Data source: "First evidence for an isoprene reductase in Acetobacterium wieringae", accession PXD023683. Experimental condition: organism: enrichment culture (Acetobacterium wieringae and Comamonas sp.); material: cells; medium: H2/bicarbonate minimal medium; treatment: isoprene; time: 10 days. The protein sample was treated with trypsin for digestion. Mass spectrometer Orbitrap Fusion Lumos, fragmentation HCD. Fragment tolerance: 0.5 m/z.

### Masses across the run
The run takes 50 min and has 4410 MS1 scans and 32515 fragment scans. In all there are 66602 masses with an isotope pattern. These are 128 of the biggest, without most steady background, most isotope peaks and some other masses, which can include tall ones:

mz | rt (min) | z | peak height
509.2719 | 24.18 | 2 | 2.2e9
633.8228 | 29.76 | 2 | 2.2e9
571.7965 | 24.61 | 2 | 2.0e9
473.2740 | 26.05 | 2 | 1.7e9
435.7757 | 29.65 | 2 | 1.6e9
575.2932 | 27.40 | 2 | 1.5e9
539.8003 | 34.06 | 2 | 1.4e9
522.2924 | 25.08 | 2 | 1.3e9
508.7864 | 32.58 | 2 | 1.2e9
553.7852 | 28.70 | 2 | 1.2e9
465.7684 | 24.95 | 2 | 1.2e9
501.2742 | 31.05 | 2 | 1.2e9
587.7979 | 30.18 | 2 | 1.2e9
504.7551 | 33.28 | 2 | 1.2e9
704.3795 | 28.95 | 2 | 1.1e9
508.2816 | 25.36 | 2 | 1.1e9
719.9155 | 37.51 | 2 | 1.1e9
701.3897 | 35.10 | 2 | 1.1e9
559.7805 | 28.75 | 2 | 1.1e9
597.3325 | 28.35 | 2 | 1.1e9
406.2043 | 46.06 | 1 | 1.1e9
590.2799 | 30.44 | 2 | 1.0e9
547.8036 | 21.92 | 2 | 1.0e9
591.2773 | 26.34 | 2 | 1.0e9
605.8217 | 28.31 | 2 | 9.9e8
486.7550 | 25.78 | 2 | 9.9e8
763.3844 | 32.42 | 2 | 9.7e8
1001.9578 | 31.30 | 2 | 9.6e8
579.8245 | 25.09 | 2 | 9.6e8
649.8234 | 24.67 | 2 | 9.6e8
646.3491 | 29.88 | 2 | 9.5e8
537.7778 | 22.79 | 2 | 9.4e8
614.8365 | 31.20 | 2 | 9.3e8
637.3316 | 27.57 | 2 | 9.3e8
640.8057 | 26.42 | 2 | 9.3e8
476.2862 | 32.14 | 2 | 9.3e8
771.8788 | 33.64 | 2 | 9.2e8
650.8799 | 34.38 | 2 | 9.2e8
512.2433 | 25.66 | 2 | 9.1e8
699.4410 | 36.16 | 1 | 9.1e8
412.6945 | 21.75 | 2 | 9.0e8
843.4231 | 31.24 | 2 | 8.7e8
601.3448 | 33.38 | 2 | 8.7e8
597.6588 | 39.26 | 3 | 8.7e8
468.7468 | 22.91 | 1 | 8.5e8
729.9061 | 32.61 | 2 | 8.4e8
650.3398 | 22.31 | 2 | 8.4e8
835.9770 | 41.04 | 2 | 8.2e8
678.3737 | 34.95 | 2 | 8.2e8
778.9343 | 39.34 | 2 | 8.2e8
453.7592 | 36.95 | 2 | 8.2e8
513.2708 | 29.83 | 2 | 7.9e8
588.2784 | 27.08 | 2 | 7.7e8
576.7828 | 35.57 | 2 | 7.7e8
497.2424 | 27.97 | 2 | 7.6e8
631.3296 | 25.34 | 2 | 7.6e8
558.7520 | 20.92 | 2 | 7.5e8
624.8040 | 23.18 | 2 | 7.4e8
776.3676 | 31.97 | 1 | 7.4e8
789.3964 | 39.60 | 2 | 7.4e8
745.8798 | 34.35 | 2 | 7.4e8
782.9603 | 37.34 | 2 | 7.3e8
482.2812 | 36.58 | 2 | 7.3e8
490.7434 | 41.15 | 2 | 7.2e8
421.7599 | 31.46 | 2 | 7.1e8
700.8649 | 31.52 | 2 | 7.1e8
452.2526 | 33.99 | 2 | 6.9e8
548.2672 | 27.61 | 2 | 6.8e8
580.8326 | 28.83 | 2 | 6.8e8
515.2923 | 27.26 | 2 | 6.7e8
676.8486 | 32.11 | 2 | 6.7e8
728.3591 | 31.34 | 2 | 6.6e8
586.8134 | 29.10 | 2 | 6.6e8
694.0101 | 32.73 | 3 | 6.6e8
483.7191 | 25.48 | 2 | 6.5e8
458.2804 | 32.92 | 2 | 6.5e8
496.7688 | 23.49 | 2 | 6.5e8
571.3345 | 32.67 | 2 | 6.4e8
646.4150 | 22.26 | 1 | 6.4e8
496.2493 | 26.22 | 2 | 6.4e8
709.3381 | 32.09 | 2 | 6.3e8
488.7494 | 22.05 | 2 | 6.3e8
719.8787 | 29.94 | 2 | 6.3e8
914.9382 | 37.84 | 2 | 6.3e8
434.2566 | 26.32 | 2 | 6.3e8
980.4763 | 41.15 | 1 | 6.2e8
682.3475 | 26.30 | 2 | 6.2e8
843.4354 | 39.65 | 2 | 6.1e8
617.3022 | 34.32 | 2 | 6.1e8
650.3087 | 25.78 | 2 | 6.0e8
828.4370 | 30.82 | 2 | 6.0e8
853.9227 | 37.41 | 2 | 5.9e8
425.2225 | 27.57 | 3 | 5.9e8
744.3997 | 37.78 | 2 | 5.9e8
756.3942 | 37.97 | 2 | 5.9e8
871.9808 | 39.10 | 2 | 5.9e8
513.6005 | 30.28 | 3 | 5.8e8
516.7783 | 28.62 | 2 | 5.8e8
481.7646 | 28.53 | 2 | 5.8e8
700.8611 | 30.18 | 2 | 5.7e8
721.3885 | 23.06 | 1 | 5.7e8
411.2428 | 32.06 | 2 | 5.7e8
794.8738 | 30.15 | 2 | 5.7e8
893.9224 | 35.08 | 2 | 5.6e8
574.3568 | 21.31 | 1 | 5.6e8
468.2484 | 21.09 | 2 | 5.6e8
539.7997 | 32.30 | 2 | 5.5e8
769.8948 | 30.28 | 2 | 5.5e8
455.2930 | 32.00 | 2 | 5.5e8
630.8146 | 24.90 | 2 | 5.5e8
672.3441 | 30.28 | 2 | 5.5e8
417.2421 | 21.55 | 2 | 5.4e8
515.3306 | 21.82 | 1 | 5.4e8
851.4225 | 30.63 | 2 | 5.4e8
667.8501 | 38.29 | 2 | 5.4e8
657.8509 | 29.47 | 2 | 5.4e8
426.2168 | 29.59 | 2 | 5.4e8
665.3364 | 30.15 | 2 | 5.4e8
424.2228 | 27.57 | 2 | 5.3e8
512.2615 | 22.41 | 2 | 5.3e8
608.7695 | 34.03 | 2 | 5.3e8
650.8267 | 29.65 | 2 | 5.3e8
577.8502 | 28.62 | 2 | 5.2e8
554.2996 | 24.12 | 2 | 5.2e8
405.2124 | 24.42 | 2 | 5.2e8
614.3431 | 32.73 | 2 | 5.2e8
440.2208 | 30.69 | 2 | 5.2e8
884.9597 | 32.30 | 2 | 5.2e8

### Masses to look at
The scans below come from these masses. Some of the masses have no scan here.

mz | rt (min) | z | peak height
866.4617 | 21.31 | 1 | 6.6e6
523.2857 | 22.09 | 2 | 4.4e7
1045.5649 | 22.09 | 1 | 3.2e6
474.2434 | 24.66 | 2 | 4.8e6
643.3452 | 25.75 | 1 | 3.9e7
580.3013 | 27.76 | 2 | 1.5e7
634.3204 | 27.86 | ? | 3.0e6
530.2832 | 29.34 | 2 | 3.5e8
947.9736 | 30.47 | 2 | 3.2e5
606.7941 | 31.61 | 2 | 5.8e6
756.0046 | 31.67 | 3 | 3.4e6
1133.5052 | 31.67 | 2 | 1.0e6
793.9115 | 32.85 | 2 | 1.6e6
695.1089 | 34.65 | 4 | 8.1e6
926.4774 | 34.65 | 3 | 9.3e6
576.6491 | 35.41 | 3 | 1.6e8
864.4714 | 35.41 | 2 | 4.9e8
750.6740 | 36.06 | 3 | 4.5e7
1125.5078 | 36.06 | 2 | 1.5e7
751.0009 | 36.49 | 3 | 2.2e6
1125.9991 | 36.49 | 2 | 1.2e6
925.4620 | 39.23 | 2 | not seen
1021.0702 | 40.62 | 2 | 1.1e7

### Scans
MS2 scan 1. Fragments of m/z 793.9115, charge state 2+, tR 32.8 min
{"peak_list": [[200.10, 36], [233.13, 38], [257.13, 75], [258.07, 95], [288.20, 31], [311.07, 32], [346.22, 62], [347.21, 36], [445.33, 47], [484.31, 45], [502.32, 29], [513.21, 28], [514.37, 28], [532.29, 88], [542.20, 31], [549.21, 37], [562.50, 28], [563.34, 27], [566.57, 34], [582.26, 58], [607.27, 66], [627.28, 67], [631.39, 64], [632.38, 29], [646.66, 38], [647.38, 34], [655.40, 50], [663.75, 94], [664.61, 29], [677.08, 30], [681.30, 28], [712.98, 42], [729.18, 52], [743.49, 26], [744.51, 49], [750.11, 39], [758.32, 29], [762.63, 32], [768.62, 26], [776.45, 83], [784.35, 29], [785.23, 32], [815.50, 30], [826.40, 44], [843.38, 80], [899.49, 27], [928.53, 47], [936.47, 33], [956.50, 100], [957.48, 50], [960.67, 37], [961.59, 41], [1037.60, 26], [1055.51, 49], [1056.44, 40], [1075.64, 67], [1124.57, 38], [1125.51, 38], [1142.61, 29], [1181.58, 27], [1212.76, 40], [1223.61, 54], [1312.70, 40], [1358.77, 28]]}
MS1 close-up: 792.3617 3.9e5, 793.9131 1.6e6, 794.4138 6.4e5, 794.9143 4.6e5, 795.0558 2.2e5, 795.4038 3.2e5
Peak assignments:
346.22  y3
445.33  y4
532.29  y5
631.39  y6
744.51  y7
960.67  y9
1075.64  y10
1212.76  y11
627.28  b5
843.38  b7
956.50  b8
1055.51  b9
1142.61  b10
1312.70  b12
257.13  y2-H2O
1037.60  b9-H2O
1124.57  b10-H2O
1223.61  b11-H2O
233.13  a2
484.31  a4
785.23  precursor-H2O++
632.38  y6 M+1
957.48  b8 M+1
1056.44  b9 M+1
First choice: LFNHDSEIVSVAQK
Assignment confidence: 99%

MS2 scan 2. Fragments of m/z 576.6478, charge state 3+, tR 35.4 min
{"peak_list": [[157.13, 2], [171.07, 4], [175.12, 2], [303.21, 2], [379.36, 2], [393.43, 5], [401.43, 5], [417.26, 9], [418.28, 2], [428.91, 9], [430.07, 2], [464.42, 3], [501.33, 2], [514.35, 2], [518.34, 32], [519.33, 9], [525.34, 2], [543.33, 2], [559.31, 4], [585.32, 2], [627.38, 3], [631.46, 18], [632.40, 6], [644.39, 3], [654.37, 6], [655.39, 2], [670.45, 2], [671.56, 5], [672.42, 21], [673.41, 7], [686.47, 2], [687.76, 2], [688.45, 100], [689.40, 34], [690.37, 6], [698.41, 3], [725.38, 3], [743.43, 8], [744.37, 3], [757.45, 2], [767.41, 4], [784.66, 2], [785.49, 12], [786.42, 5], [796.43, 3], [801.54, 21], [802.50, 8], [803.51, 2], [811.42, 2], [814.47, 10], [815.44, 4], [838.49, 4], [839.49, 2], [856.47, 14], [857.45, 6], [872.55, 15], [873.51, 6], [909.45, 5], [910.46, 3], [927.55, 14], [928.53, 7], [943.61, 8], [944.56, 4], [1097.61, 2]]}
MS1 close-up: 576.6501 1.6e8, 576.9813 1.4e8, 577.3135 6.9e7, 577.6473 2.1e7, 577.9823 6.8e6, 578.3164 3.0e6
Peak assignments:
303.21  y2
417.26  y3
518.34  y4
631.46  y5
688.45  y6
801.54  y7
401.43  y7++
872.55  y8
943.61  y9
171.07  b2
543.33  b6
672.42  b7
785.49  b8
393.43  b8++
856.47  b9
428.91  b9++
927.55  b10
1097.61  b12
501.33  y4-NH3
670.45  y6-H2O
654.37  b7-H2O
838.49  b9-H2O
644.39  a7
418.28  y3 M+1
519.33  y4 M+1
632.40  y5 M+1
655.39  b7-H2O M+1
673.41  b7 M+1
689.40  y6 M+1
786.42  b8 M+1
802.50  y7 M+1
839.49  b9-H2O M+1
857.45  b9 M+1
873.51  y8 M+1
928.53  b10 M+1
944.56  y9 M+1
First choice: IGATAEEIAAIGITNQR
Assignment confidence: 99%

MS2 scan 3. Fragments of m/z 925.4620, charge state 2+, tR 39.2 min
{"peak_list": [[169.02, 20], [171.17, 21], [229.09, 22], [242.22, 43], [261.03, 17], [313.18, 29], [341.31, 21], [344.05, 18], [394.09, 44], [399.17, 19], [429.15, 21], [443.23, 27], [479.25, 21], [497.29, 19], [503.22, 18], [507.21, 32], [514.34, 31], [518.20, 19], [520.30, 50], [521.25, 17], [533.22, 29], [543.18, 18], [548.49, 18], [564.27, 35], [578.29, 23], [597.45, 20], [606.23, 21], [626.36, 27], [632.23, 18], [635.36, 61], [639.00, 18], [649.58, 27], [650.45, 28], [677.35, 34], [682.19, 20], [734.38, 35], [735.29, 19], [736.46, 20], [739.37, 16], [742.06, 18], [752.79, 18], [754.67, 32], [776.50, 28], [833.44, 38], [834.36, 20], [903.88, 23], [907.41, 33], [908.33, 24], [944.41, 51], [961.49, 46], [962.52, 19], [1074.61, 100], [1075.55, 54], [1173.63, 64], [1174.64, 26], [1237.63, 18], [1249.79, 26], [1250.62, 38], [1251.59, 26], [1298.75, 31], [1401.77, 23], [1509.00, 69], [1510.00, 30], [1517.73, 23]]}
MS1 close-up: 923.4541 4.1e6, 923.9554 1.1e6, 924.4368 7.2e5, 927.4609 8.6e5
Peak assignments:
520.30  y5
635.36  y6
734.38  y7
833.44  y8
961.49  y9
1074.61  y10
1173.63  y11
1401.77  y13
171.17  b2
564.27  b5
677.35  b6
776.50  b7
503.22  y5-NH3
521.25  y5 M+1
735.29  y7 M+1
834.36  y8 M+1
962.52  y9 M+1
1075.55  y10 M+1
1174.64  y11 M+1
First choice: AVYDDLVIQVVDGDSNK
Assignment confidence: 99%

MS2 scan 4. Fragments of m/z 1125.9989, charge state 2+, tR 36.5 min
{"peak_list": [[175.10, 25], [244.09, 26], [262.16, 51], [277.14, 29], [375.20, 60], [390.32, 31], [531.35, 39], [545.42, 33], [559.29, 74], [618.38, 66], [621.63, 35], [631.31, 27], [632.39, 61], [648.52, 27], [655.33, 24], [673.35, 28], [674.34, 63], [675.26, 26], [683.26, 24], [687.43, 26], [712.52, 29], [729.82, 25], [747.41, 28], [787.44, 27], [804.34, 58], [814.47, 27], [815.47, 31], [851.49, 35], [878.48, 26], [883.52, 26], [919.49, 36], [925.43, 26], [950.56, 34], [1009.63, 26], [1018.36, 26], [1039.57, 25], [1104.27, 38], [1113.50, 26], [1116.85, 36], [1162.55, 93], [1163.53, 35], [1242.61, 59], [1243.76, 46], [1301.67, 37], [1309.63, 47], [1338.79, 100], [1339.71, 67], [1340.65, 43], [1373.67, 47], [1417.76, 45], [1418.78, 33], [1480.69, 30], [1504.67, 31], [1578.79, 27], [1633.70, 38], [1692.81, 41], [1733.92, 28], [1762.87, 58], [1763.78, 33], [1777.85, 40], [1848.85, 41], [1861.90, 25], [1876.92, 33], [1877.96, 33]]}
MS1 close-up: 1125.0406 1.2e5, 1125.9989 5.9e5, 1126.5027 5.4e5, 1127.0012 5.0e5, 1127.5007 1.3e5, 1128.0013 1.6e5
Peak assignments:
262.16  y2
375.20  y3
531.35  y5
618.38  y6
747.41  y7
878.48  y8
1009.63  y9
1301.67  y11
1692.81  y14
559.29  b5
674.34  b6
787.44  b7
950.56  b8
1113.50  b9
1242.61  b10
1373.67  b11
687.43  b11++
1504.67  b12
1633.70  b13
1777.85  b15
1876.92  b16
244.09  y2-H2O
1116.85  precursor-H2O++
675.26  b6 M+1
1243.76  b10 M+1
1877.96  b16 M+1
First choice: TREGN[Deamidated]DLYYEMMESGVIDK
Assignment confidence: 95%

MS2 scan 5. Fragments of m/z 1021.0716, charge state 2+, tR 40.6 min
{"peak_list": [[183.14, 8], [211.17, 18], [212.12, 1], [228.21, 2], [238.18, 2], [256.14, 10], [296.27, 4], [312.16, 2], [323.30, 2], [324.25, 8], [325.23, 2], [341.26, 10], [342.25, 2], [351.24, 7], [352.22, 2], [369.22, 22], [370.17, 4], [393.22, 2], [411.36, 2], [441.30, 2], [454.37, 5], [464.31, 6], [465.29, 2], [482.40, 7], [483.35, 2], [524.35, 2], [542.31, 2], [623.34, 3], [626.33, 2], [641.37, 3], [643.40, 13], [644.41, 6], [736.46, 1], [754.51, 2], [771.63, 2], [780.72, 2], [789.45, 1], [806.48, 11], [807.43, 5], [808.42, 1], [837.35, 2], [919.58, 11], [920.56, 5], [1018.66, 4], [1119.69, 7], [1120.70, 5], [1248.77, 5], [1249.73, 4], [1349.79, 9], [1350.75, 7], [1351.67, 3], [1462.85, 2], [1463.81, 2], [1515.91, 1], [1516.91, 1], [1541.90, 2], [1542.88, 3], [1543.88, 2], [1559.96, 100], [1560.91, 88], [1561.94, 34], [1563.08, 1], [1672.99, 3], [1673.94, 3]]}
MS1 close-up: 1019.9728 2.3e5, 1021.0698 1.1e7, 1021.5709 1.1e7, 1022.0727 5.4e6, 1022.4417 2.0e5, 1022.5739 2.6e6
Peak assignments:
643.40  y6
806.48  y7
919.58  y8
1018.66  y9
1119.69  y10
1248.77  y11
1349.79  y12
1462.85  y13
1559.96  y14
780.72  y14++
1672.99  y15
256.14  b3
369.22  b4
482.40  b5
626.33  y6-NH3
789.45  y7-NH3
1541.90  y14-H2O
1542.88  y14-NH3
238.18  b3-H2O
351.24  b4-H2O
464.31  b5-H2O
228.21  a3
341.26  a4
454.37  a5
352.22  b4-H2O M+1
370.17  b4 M+1
465.29  b5-H2O M+1
483.35  b5 M+1
644.41  y6 M+1
807.43  y7 M+1
920.56  y8 M+1
1120.70  y10 M+1
1249.73  y11 M+1
1350.75  y12 M+1
1463.81  y13 M+1
1543.88  y14-NH3 M+1
1560.91  y14 M+1
1673.94  y15 M+1
First choice: SAPLIPITETVIYPGISNR
Assignment confidence: 99%

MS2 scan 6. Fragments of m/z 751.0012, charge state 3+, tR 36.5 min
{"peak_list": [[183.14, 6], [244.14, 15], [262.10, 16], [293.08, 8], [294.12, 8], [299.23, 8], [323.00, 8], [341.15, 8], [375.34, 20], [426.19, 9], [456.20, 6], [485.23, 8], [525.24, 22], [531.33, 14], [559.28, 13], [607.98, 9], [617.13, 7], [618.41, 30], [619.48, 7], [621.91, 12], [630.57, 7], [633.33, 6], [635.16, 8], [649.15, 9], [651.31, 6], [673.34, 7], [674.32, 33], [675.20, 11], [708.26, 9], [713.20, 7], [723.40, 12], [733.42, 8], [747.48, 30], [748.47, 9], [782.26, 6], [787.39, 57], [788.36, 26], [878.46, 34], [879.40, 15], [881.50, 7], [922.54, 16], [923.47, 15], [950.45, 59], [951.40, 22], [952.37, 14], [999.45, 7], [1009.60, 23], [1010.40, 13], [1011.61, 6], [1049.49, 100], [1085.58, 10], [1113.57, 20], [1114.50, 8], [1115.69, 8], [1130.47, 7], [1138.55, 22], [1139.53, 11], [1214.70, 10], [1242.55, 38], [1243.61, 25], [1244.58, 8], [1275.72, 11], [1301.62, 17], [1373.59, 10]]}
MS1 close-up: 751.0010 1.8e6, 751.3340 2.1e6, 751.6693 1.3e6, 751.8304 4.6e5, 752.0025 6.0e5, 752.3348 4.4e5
The same neutral mass as scan 4, at another charge and at about the same time. Shared peaks include scan 4's y2, y3, y5, y6, y7, y8, y9 and y11.
Peak assignments:
262.10  y2
375.34  y3
531.33  y5
618.41  y6
747.48  y7
878.46  y8
1009.60  y9
1138.55  y10
1301.62  y11
651.31  y11++
559.28  b5
674.32  b6
787.39  b7
950.45  b8
1113.57  b9
1242.55  b10
621.91  b10++
1373.59  b11
244.14  y2-H2O
426.19  b4-H2O
619.48  y6 M+1
675.20  b6 M+1
748.47  y7 M+1
788.36  b7 M+1
879.40  y8 M+1
951.40  b8 M+1
1114.50  b9 M+1
1139.53  y10 M+1
1243.61  b10 M+1
First choice: TREGN[Deamidated]DLYYEMMESGVIDK
Assignment confidence: 95%

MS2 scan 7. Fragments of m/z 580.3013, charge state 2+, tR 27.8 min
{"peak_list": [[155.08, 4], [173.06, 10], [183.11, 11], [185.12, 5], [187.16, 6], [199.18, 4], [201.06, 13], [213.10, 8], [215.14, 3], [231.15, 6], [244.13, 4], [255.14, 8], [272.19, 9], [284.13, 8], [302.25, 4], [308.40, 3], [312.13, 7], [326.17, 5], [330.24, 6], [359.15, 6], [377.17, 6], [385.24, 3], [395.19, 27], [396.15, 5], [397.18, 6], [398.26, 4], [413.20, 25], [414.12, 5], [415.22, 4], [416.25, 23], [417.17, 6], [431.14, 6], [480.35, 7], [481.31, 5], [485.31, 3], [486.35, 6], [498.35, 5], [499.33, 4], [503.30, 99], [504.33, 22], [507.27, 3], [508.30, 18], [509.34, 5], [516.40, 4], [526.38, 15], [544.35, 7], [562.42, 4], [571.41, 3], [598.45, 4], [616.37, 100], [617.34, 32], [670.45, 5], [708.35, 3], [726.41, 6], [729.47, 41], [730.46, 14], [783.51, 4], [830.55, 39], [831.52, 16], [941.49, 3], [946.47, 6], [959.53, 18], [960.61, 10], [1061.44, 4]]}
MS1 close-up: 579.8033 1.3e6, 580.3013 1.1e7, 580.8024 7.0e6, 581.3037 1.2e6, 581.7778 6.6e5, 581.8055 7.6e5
Peak assignments:
272.19  y2
359.15  y3
416.25  y4
503.30  y5
616.37  y6
729.47  y7
830.55  y8
959.53  y9
480.35  y9++
201.06  b2
330.24  b3
431.14  b4
544.35  b5
255.14  y2-NH3
485.31  y5-H2O
486.35  y5-NH3
598.45  y6-H2O
941.49  y9-H2O
183.11  b2-H2O
312.13  b3-H2O
413.20  b4-H2O
526.38  b5-H2O
726.41  b7-H2O
783.51  b8-H2O
173.06  a2
302.25  a3
571.41  precursor-H2O++
414.12  b4-H2O M+1
417.17  y4 M+1
504.33  y5 M+1
617.34  y6 M+1
730.46  y7 M+1
831.52  y8 M+1
960.61  y9 M+1
First choice: EAETLISGSPR
Assignment confidence: 99%

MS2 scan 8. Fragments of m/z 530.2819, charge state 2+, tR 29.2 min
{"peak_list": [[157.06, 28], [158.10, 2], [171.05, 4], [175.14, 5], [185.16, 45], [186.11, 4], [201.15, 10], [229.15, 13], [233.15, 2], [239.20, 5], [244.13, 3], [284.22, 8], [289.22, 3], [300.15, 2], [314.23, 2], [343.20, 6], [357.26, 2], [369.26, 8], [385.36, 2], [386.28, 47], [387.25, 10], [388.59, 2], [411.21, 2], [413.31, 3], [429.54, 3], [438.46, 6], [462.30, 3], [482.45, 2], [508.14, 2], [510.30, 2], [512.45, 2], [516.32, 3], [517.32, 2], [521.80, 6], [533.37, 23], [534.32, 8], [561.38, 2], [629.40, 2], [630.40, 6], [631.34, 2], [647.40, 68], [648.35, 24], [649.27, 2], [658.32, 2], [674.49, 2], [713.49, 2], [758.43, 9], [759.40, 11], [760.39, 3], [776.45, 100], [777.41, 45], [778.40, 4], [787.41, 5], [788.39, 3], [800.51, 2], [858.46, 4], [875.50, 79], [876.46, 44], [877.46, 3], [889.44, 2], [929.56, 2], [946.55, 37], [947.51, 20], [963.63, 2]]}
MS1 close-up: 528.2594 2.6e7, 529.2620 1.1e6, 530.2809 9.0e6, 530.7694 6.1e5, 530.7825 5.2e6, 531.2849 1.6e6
Peak assignments:
175.14  y1
289.22  y2
386.28  y3
533.37  y4
647.40  y5
776.45  y6
875.50  y7
438.46  y7++
946.55  y8
185.16  b2
284.22  b3
413.31  b4
369.26  y3-NH3
516.32  y4-NH3
629.40  y5-H2O
630.40  y5-NH3
758.43  y6-H2O
759.40  y6-NH3
858.46  y7-NH3
510.30  b5-NH3
385.36  a4
157.06  a2 or y1-H2O
387.25  y3 M+1
534.32  y4 M+1
631.34  y5-NH3 M+1
648.35  y5 M+1
760.39  y6-NH3 M+1
777.41  y6 M+1
876.46  y7 M+1
947.51  y8 M+1
First choice: LAVENFPNR
Assignment confidence: 50%
Not ruled out: IAVENFPNR (confidence 50%)

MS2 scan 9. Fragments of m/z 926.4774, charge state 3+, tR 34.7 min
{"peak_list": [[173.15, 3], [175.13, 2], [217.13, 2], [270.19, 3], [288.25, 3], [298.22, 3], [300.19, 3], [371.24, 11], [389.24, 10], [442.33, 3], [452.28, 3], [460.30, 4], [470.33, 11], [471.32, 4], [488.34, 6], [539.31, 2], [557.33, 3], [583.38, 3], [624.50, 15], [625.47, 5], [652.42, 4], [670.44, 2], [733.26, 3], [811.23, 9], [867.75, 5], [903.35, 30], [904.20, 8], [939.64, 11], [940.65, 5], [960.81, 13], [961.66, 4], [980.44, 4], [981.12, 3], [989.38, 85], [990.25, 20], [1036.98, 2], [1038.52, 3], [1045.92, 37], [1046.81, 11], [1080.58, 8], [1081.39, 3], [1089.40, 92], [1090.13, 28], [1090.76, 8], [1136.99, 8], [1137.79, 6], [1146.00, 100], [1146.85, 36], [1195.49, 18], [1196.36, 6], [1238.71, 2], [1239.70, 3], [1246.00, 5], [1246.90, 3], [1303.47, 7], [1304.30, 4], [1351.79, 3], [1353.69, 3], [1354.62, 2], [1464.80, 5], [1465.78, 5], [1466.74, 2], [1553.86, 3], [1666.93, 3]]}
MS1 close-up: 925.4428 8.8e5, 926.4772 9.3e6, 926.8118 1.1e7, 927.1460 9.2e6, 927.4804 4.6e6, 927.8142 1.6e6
Peak assignments:
175.13  y1
624.50  y5
939.64  y8
1239.70  y11
1464.80  y14
733.26  y14++
811.23  y15++
867.75  y16++
903.35  y17++
960.81  y18++
989.38  y19++
1045.92  y20++
1089.40  y21++
1146.00  y22++
1195.49  y23++
1303.47  y25++
1353.69  y26++
173.15  b2
389.24  b4
488.34  b5
371.24  b4-H2O
583.38  b6-H2O
670.44  b7-H2O
460.30  a5
470.33  b5-H2O or y8++
625.47  y5 M+1
940.65  y8 M+1
1465.78  y14 M+1
First choice: ATDTVLSIGDAIRPGANADSLDQAHLR
Assignment confidence: 99%

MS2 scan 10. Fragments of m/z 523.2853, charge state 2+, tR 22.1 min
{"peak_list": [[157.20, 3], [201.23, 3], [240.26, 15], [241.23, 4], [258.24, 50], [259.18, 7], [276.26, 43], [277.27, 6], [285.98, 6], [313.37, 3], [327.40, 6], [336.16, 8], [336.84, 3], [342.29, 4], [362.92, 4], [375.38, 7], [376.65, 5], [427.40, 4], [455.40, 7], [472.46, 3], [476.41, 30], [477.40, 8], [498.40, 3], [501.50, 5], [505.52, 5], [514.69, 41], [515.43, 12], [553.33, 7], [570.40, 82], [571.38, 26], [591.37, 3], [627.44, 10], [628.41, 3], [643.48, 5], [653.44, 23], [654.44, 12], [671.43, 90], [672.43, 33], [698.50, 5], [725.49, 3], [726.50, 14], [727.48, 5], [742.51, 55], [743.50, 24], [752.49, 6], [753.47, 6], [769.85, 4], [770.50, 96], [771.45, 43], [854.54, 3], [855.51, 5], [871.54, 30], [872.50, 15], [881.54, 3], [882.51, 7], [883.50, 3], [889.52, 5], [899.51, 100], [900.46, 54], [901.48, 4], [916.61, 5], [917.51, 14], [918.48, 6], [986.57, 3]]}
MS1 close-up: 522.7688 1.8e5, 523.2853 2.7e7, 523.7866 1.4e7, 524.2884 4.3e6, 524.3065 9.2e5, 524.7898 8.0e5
Peak assignments:
276.26  y2
375.38  y3
476.41  y4
591.37  y5
889.52  y8
342.29  b3
455.40  b4
570.40  b5
671.43  b6
770.50  b7
899.51  b8
258.24  y2-H2O
553.33  b5-NH3
653.44  b6-H2O
752.49  b7-H2O
753.47  b7-NH3
881.54  b8-H2O
882.51  b8-NH3
427.40  a4
643.48  a6
514.69  precursor-H2O++
477.40  y4 M+1
571.38  b5 M+1
672.43  b6 M+1
771.45  b7 M+1
883.50  b8-NH3 M+1
900.46  b8 M+1
First choice: RANIDTVEK
Assignment confidence: 99%

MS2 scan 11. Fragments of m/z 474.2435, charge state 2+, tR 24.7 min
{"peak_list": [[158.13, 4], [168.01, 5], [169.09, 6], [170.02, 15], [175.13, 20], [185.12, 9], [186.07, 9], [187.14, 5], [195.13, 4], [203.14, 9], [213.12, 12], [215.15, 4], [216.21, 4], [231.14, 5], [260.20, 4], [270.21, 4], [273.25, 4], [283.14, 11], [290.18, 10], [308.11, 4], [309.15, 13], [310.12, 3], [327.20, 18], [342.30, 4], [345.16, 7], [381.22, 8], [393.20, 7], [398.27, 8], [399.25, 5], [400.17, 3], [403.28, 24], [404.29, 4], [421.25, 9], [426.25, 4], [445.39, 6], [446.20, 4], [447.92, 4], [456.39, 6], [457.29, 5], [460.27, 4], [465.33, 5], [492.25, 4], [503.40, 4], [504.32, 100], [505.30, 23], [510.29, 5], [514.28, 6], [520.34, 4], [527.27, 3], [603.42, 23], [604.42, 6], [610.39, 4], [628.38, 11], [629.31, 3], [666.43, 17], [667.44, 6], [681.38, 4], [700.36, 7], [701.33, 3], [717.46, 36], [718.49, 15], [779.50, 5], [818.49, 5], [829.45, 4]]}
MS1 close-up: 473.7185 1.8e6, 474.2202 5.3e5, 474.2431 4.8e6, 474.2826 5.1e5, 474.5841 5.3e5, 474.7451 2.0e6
Peak assignments:
175.13  y1
290.18  y2
403.28  y3
504.32  y4
603.42  y5
717.46  y6
818.49  y7
231.14  b2
345.16  b3
158.13  y1-NH3
700.36  y6-NH3
213.12  b2-H2O
327.20  b3-H2O
426.25  b4-H2O
527.27  b5-H2O
203.14  a2
404.29  y3 M+1
505.30  y4 M+1
604.42  y5 M+1
701.33  y6-NH3 M+1
718.49  y6 M+1
First choice: ETNVTLDR
Assignment confidence: 99%

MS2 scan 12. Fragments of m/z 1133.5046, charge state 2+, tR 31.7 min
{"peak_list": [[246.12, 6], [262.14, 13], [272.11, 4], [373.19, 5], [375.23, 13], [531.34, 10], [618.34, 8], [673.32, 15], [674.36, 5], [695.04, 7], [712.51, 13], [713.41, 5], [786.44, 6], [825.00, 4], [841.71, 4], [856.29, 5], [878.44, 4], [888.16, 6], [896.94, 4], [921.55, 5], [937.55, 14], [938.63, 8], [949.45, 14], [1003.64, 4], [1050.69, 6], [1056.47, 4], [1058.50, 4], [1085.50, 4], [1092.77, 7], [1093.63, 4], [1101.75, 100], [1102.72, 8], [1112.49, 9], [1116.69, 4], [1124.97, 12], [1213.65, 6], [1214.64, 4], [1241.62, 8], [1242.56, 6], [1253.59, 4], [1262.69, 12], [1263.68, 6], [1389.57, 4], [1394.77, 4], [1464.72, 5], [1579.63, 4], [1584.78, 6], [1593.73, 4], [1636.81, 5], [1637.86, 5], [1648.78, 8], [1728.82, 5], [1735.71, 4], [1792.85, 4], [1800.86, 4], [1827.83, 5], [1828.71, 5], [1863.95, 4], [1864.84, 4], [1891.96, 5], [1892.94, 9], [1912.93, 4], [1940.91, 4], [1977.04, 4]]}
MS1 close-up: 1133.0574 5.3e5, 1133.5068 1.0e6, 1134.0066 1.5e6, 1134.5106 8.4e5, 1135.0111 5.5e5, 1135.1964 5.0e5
Relative to scan 4, this peptide measures about 15.01 Da heavier. Shared peaks include that scan's y2, y3, y5, y6 and y8. Moved by the same mass: that scan's b13 to 1648.78, b15 to 1792.85.
Peak assignments:
262.14  y2
375.23  y3
531.34  y5
618.34  y6
878.44  y8
1593.73  y13
673.32  b6
786.44  b7
949.45  b8
1112.49  b9
1241.62  b10
1648.78  b13
1735.71  b14
1792.85  b15
937.55  b16-H2O++
921.55  a8
1213.65  a10
674.36  b6 M+1
1242.56  b10 M+1
First choice: TREGNDLYYEM[Oxidation]MESGVIDK
Assignment confidence: 98%

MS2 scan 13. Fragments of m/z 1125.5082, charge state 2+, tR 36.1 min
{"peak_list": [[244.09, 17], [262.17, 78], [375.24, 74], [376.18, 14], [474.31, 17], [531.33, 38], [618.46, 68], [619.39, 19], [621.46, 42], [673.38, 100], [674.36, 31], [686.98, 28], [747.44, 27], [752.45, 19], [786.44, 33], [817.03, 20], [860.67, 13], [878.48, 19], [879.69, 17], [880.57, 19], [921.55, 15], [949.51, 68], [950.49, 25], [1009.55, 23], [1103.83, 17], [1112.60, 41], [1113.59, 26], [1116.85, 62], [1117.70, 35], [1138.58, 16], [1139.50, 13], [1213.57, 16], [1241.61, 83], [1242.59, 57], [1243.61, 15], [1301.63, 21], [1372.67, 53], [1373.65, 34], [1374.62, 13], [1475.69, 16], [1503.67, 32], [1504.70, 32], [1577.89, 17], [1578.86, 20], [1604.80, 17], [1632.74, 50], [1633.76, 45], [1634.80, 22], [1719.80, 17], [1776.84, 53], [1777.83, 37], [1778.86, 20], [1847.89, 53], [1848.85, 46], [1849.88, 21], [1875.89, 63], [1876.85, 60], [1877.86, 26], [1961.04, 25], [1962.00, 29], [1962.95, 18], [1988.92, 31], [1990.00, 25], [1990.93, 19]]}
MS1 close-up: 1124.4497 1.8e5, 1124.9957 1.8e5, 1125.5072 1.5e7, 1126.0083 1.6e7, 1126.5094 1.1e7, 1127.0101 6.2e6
Relative to scan 6, the neutral mass is about 0.98 Da lighter. The peaks in common include that scan's y3, y5, y6, y7, y8, y9, y10 and y11.
Peak assignments:
262.17  y2
375.24  y3
474.31  y4
531.33  y5
618.46  y6
747.44  y7
878.48  y8
1009.55  y9
1138.58  y10
1301.63  y11
1577.89  y13
673.38  b6
786.44  b7
949.51  b8
1112.60  b9
1241.61  b10
621.46  b10++
1372.67  b11
686.98  b11++
1503.67  b12
752.45  b12++
1632.74  b13
817.03  b13++
1719.80  b14
1776.84  b15
1875.89  b16
1988.92  b17
921.55  a8
1213.57  a10
1475.69  a12
1116.85  precursor-H2O++
376.18  y3 M+1
619.39  y6 M+1
674.36  b6 M+1
950.49  b8 M+1
1113.59  b9 M+1
1139.50  y10 M+1
1242.59  b10 M+1
1373.65  b11 M+1
1504.70  b12 M+1
1578.86  y13 M+1
1633.76  b13 M+1
1777.83  b15 M+1
1876.85  b16 M+1
1990.00  b17 M+1
First choice: TREGNDLYYEMMESGVIDK
Assignment confidence: 99%

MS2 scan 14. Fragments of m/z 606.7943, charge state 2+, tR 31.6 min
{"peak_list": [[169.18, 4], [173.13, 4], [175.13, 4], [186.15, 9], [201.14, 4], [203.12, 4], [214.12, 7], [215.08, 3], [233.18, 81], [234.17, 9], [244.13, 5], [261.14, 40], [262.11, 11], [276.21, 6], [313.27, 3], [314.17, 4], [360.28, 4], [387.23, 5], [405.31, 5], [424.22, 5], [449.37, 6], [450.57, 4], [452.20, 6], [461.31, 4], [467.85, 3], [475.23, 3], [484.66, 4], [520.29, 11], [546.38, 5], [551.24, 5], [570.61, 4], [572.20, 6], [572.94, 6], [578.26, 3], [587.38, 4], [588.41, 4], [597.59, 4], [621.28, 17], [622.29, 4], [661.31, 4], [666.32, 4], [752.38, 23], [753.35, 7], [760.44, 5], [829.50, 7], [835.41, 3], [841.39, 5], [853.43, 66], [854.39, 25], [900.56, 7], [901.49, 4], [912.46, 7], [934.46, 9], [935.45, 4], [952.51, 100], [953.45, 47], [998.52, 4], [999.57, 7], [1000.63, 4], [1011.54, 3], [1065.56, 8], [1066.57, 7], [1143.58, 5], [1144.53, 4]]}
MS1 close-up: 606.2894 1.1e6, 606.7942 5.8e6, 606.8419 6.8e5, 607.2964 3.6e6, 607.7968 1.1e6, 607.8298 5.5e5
Peak assignments:
276.21  y2
405.31  y3
520.29  y4
621.28  y5
752.38  y6
853.43  y7
952.51  y8
1065.56  y9
261.14  b2
360.28  b3
461.31  b4
1066.57  b9
387.23  y3-H2O
835.41  y7-H2O
934.46  y8-H2O
233.18  a2
622.29  y5 M+1
753.35  y6 M+1
854.39  y7 M+1
953.45  y8 M+1
First choice: FIVTMTDEEK
Assignment confidence: 99%

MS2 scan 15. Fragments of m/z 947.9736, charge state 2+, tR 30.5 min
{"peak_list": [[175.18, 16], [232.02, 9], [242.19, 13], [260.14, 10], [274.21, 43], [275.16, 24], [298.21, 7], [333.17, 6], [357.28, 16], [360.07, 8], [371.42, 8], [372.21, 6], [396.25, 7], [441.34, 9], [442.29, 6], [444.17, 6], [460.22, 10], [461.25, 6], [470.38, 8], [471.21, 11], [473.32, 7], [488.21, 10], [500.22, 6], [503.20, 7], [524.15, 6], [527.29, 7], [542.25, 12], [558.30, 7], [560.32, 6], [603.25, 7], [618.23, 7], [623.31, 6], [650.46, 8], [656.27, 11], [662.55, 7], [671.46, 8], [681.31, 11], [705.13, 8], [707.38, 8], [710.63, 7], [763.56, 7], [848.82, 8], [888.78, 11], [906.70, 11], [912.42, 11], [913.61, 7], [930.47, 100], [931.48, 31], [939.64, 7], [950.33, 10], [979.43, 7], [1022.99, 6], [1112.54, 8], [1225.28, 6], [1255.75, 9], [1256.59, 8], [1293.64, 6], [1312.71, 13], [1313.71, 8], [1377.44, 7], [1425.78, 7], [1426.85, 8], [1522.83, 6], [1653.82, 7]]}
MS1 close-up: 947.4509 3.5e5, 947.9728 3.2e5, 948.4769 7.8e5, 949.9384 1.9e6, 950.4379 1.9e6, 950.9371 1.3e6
Peak assignments:
260.14  y2
503.20  y4
618.23  y5
1312.71  y11
1425.78  y12
1653.82  y14
242.19  b2
357.28  b3
470.38  b4
371.42  y3-NH3
979.43  y8-NH3
1313.71  y11 M+1
First choice: LQDILSNDQYSDDKIK
Assignment confidence: 90%

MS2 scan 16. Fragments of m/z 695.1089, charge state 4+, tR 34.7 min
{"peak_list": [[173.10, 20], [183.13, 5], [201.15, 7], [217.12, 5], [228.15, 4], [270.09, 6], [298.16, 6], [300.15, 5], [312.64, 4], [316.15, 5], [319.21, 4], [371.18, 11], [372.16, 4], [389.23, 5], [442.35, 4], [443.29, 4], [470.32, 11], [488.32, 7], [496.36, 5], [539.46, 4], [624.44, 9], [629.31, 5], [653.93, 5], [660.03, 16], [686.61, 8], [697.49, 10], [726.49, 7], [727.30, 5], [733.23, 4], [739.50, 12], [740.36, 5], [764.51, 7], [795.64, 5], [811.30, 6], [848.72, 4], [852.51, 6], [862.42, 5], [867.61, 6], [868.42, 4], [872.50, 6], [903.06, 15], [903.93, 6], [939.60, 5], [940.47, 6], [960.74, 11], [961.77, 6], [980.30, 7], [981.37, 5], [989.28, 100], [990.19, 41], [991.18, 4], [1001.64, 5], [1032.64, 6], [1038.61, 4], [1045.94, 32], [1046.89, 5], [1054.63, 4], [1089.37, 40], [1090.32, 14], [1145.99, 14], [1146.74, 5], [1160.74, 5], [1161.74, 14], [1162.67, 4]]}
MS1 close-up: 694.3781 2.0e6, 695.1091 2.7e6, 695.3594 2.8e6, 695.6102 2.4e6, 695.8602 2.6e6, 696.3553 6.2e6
The same neutral mass as scan 9, in a different charge state and at about the same time. Recurring here: scan 9's y8, y16++, y17++, y18++, y19++, y20++, y21++ and y22++.
Peak assignments:
496.36  y4
624.44  y5
739.50  y6
852.51  y7
939.60  y8
1054.63  y9
867.61  y16++
903.06  y17++
960.74  y18++
989.28  y19++
660.03  y19+++
1045.94  y20++
1089.37  y21++
1145.99  y22++
173.10  b2
389.23  b4
488.32  b5
371.18  b4-H2O
470.32  b5-H2O or y8++
740.36  y6 M+1
First choice: ATDTVLSIGDAIRPGANADSLDQAHLR
Assignment confidence: 99%

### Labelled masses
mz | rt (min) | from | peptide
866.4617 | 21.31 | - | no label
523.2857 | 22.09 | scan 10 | RANIDTVEK
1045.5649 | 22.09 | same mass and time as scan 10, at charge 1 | RANIDTVEK
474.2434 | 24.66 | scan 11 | ETNVTLDR
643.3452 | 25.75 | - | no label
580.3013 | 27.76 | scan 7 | EAETLISGSPR
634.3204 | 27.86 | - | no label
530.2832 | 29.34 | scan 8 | LAVENFPNR (I or L uncertain)
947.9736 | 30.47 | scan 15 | LQDILSNDQYSDDKIK
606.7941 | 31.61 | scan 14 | FIVTMTDEEK
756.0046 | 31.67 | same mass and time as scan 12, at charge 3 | TREGNDLYYEM[Oxidation]MESGVIDK
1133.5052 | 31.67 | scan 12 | TREGNDLYYEM[Oxidation]MESGVIDK
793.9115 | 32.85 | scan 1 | LFNHDSEIVSVAQK
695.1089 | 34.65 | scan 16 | ATDTVLSIGDAIRPGANADSLDQAHLR
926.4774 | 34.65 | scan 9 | ATDTVLSIGDAIRPGANADSLDQAHLR
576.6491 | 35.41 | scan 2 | IGATAEEIAAIGITNQR
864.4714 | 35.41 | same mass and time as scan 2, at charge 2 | IGATAEEIAAIGITNQR
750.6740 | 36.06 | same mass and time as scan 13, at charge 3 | TREGNDLYYEMMESGVIDK
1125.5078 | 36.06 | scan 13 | TREGNDLYYEMMESGVIDK
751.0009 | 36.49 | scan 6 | TREGN[Deamidated]DLYYEMMESGVIDK
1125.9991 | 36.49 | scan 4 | TREGN[Deamidated]DLYYEMMESGVIDK
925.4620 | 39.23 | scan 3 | AVYDDLVIQVVDGDSNK
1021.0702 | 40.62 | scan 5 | SAPLIPITETVIYPGISNR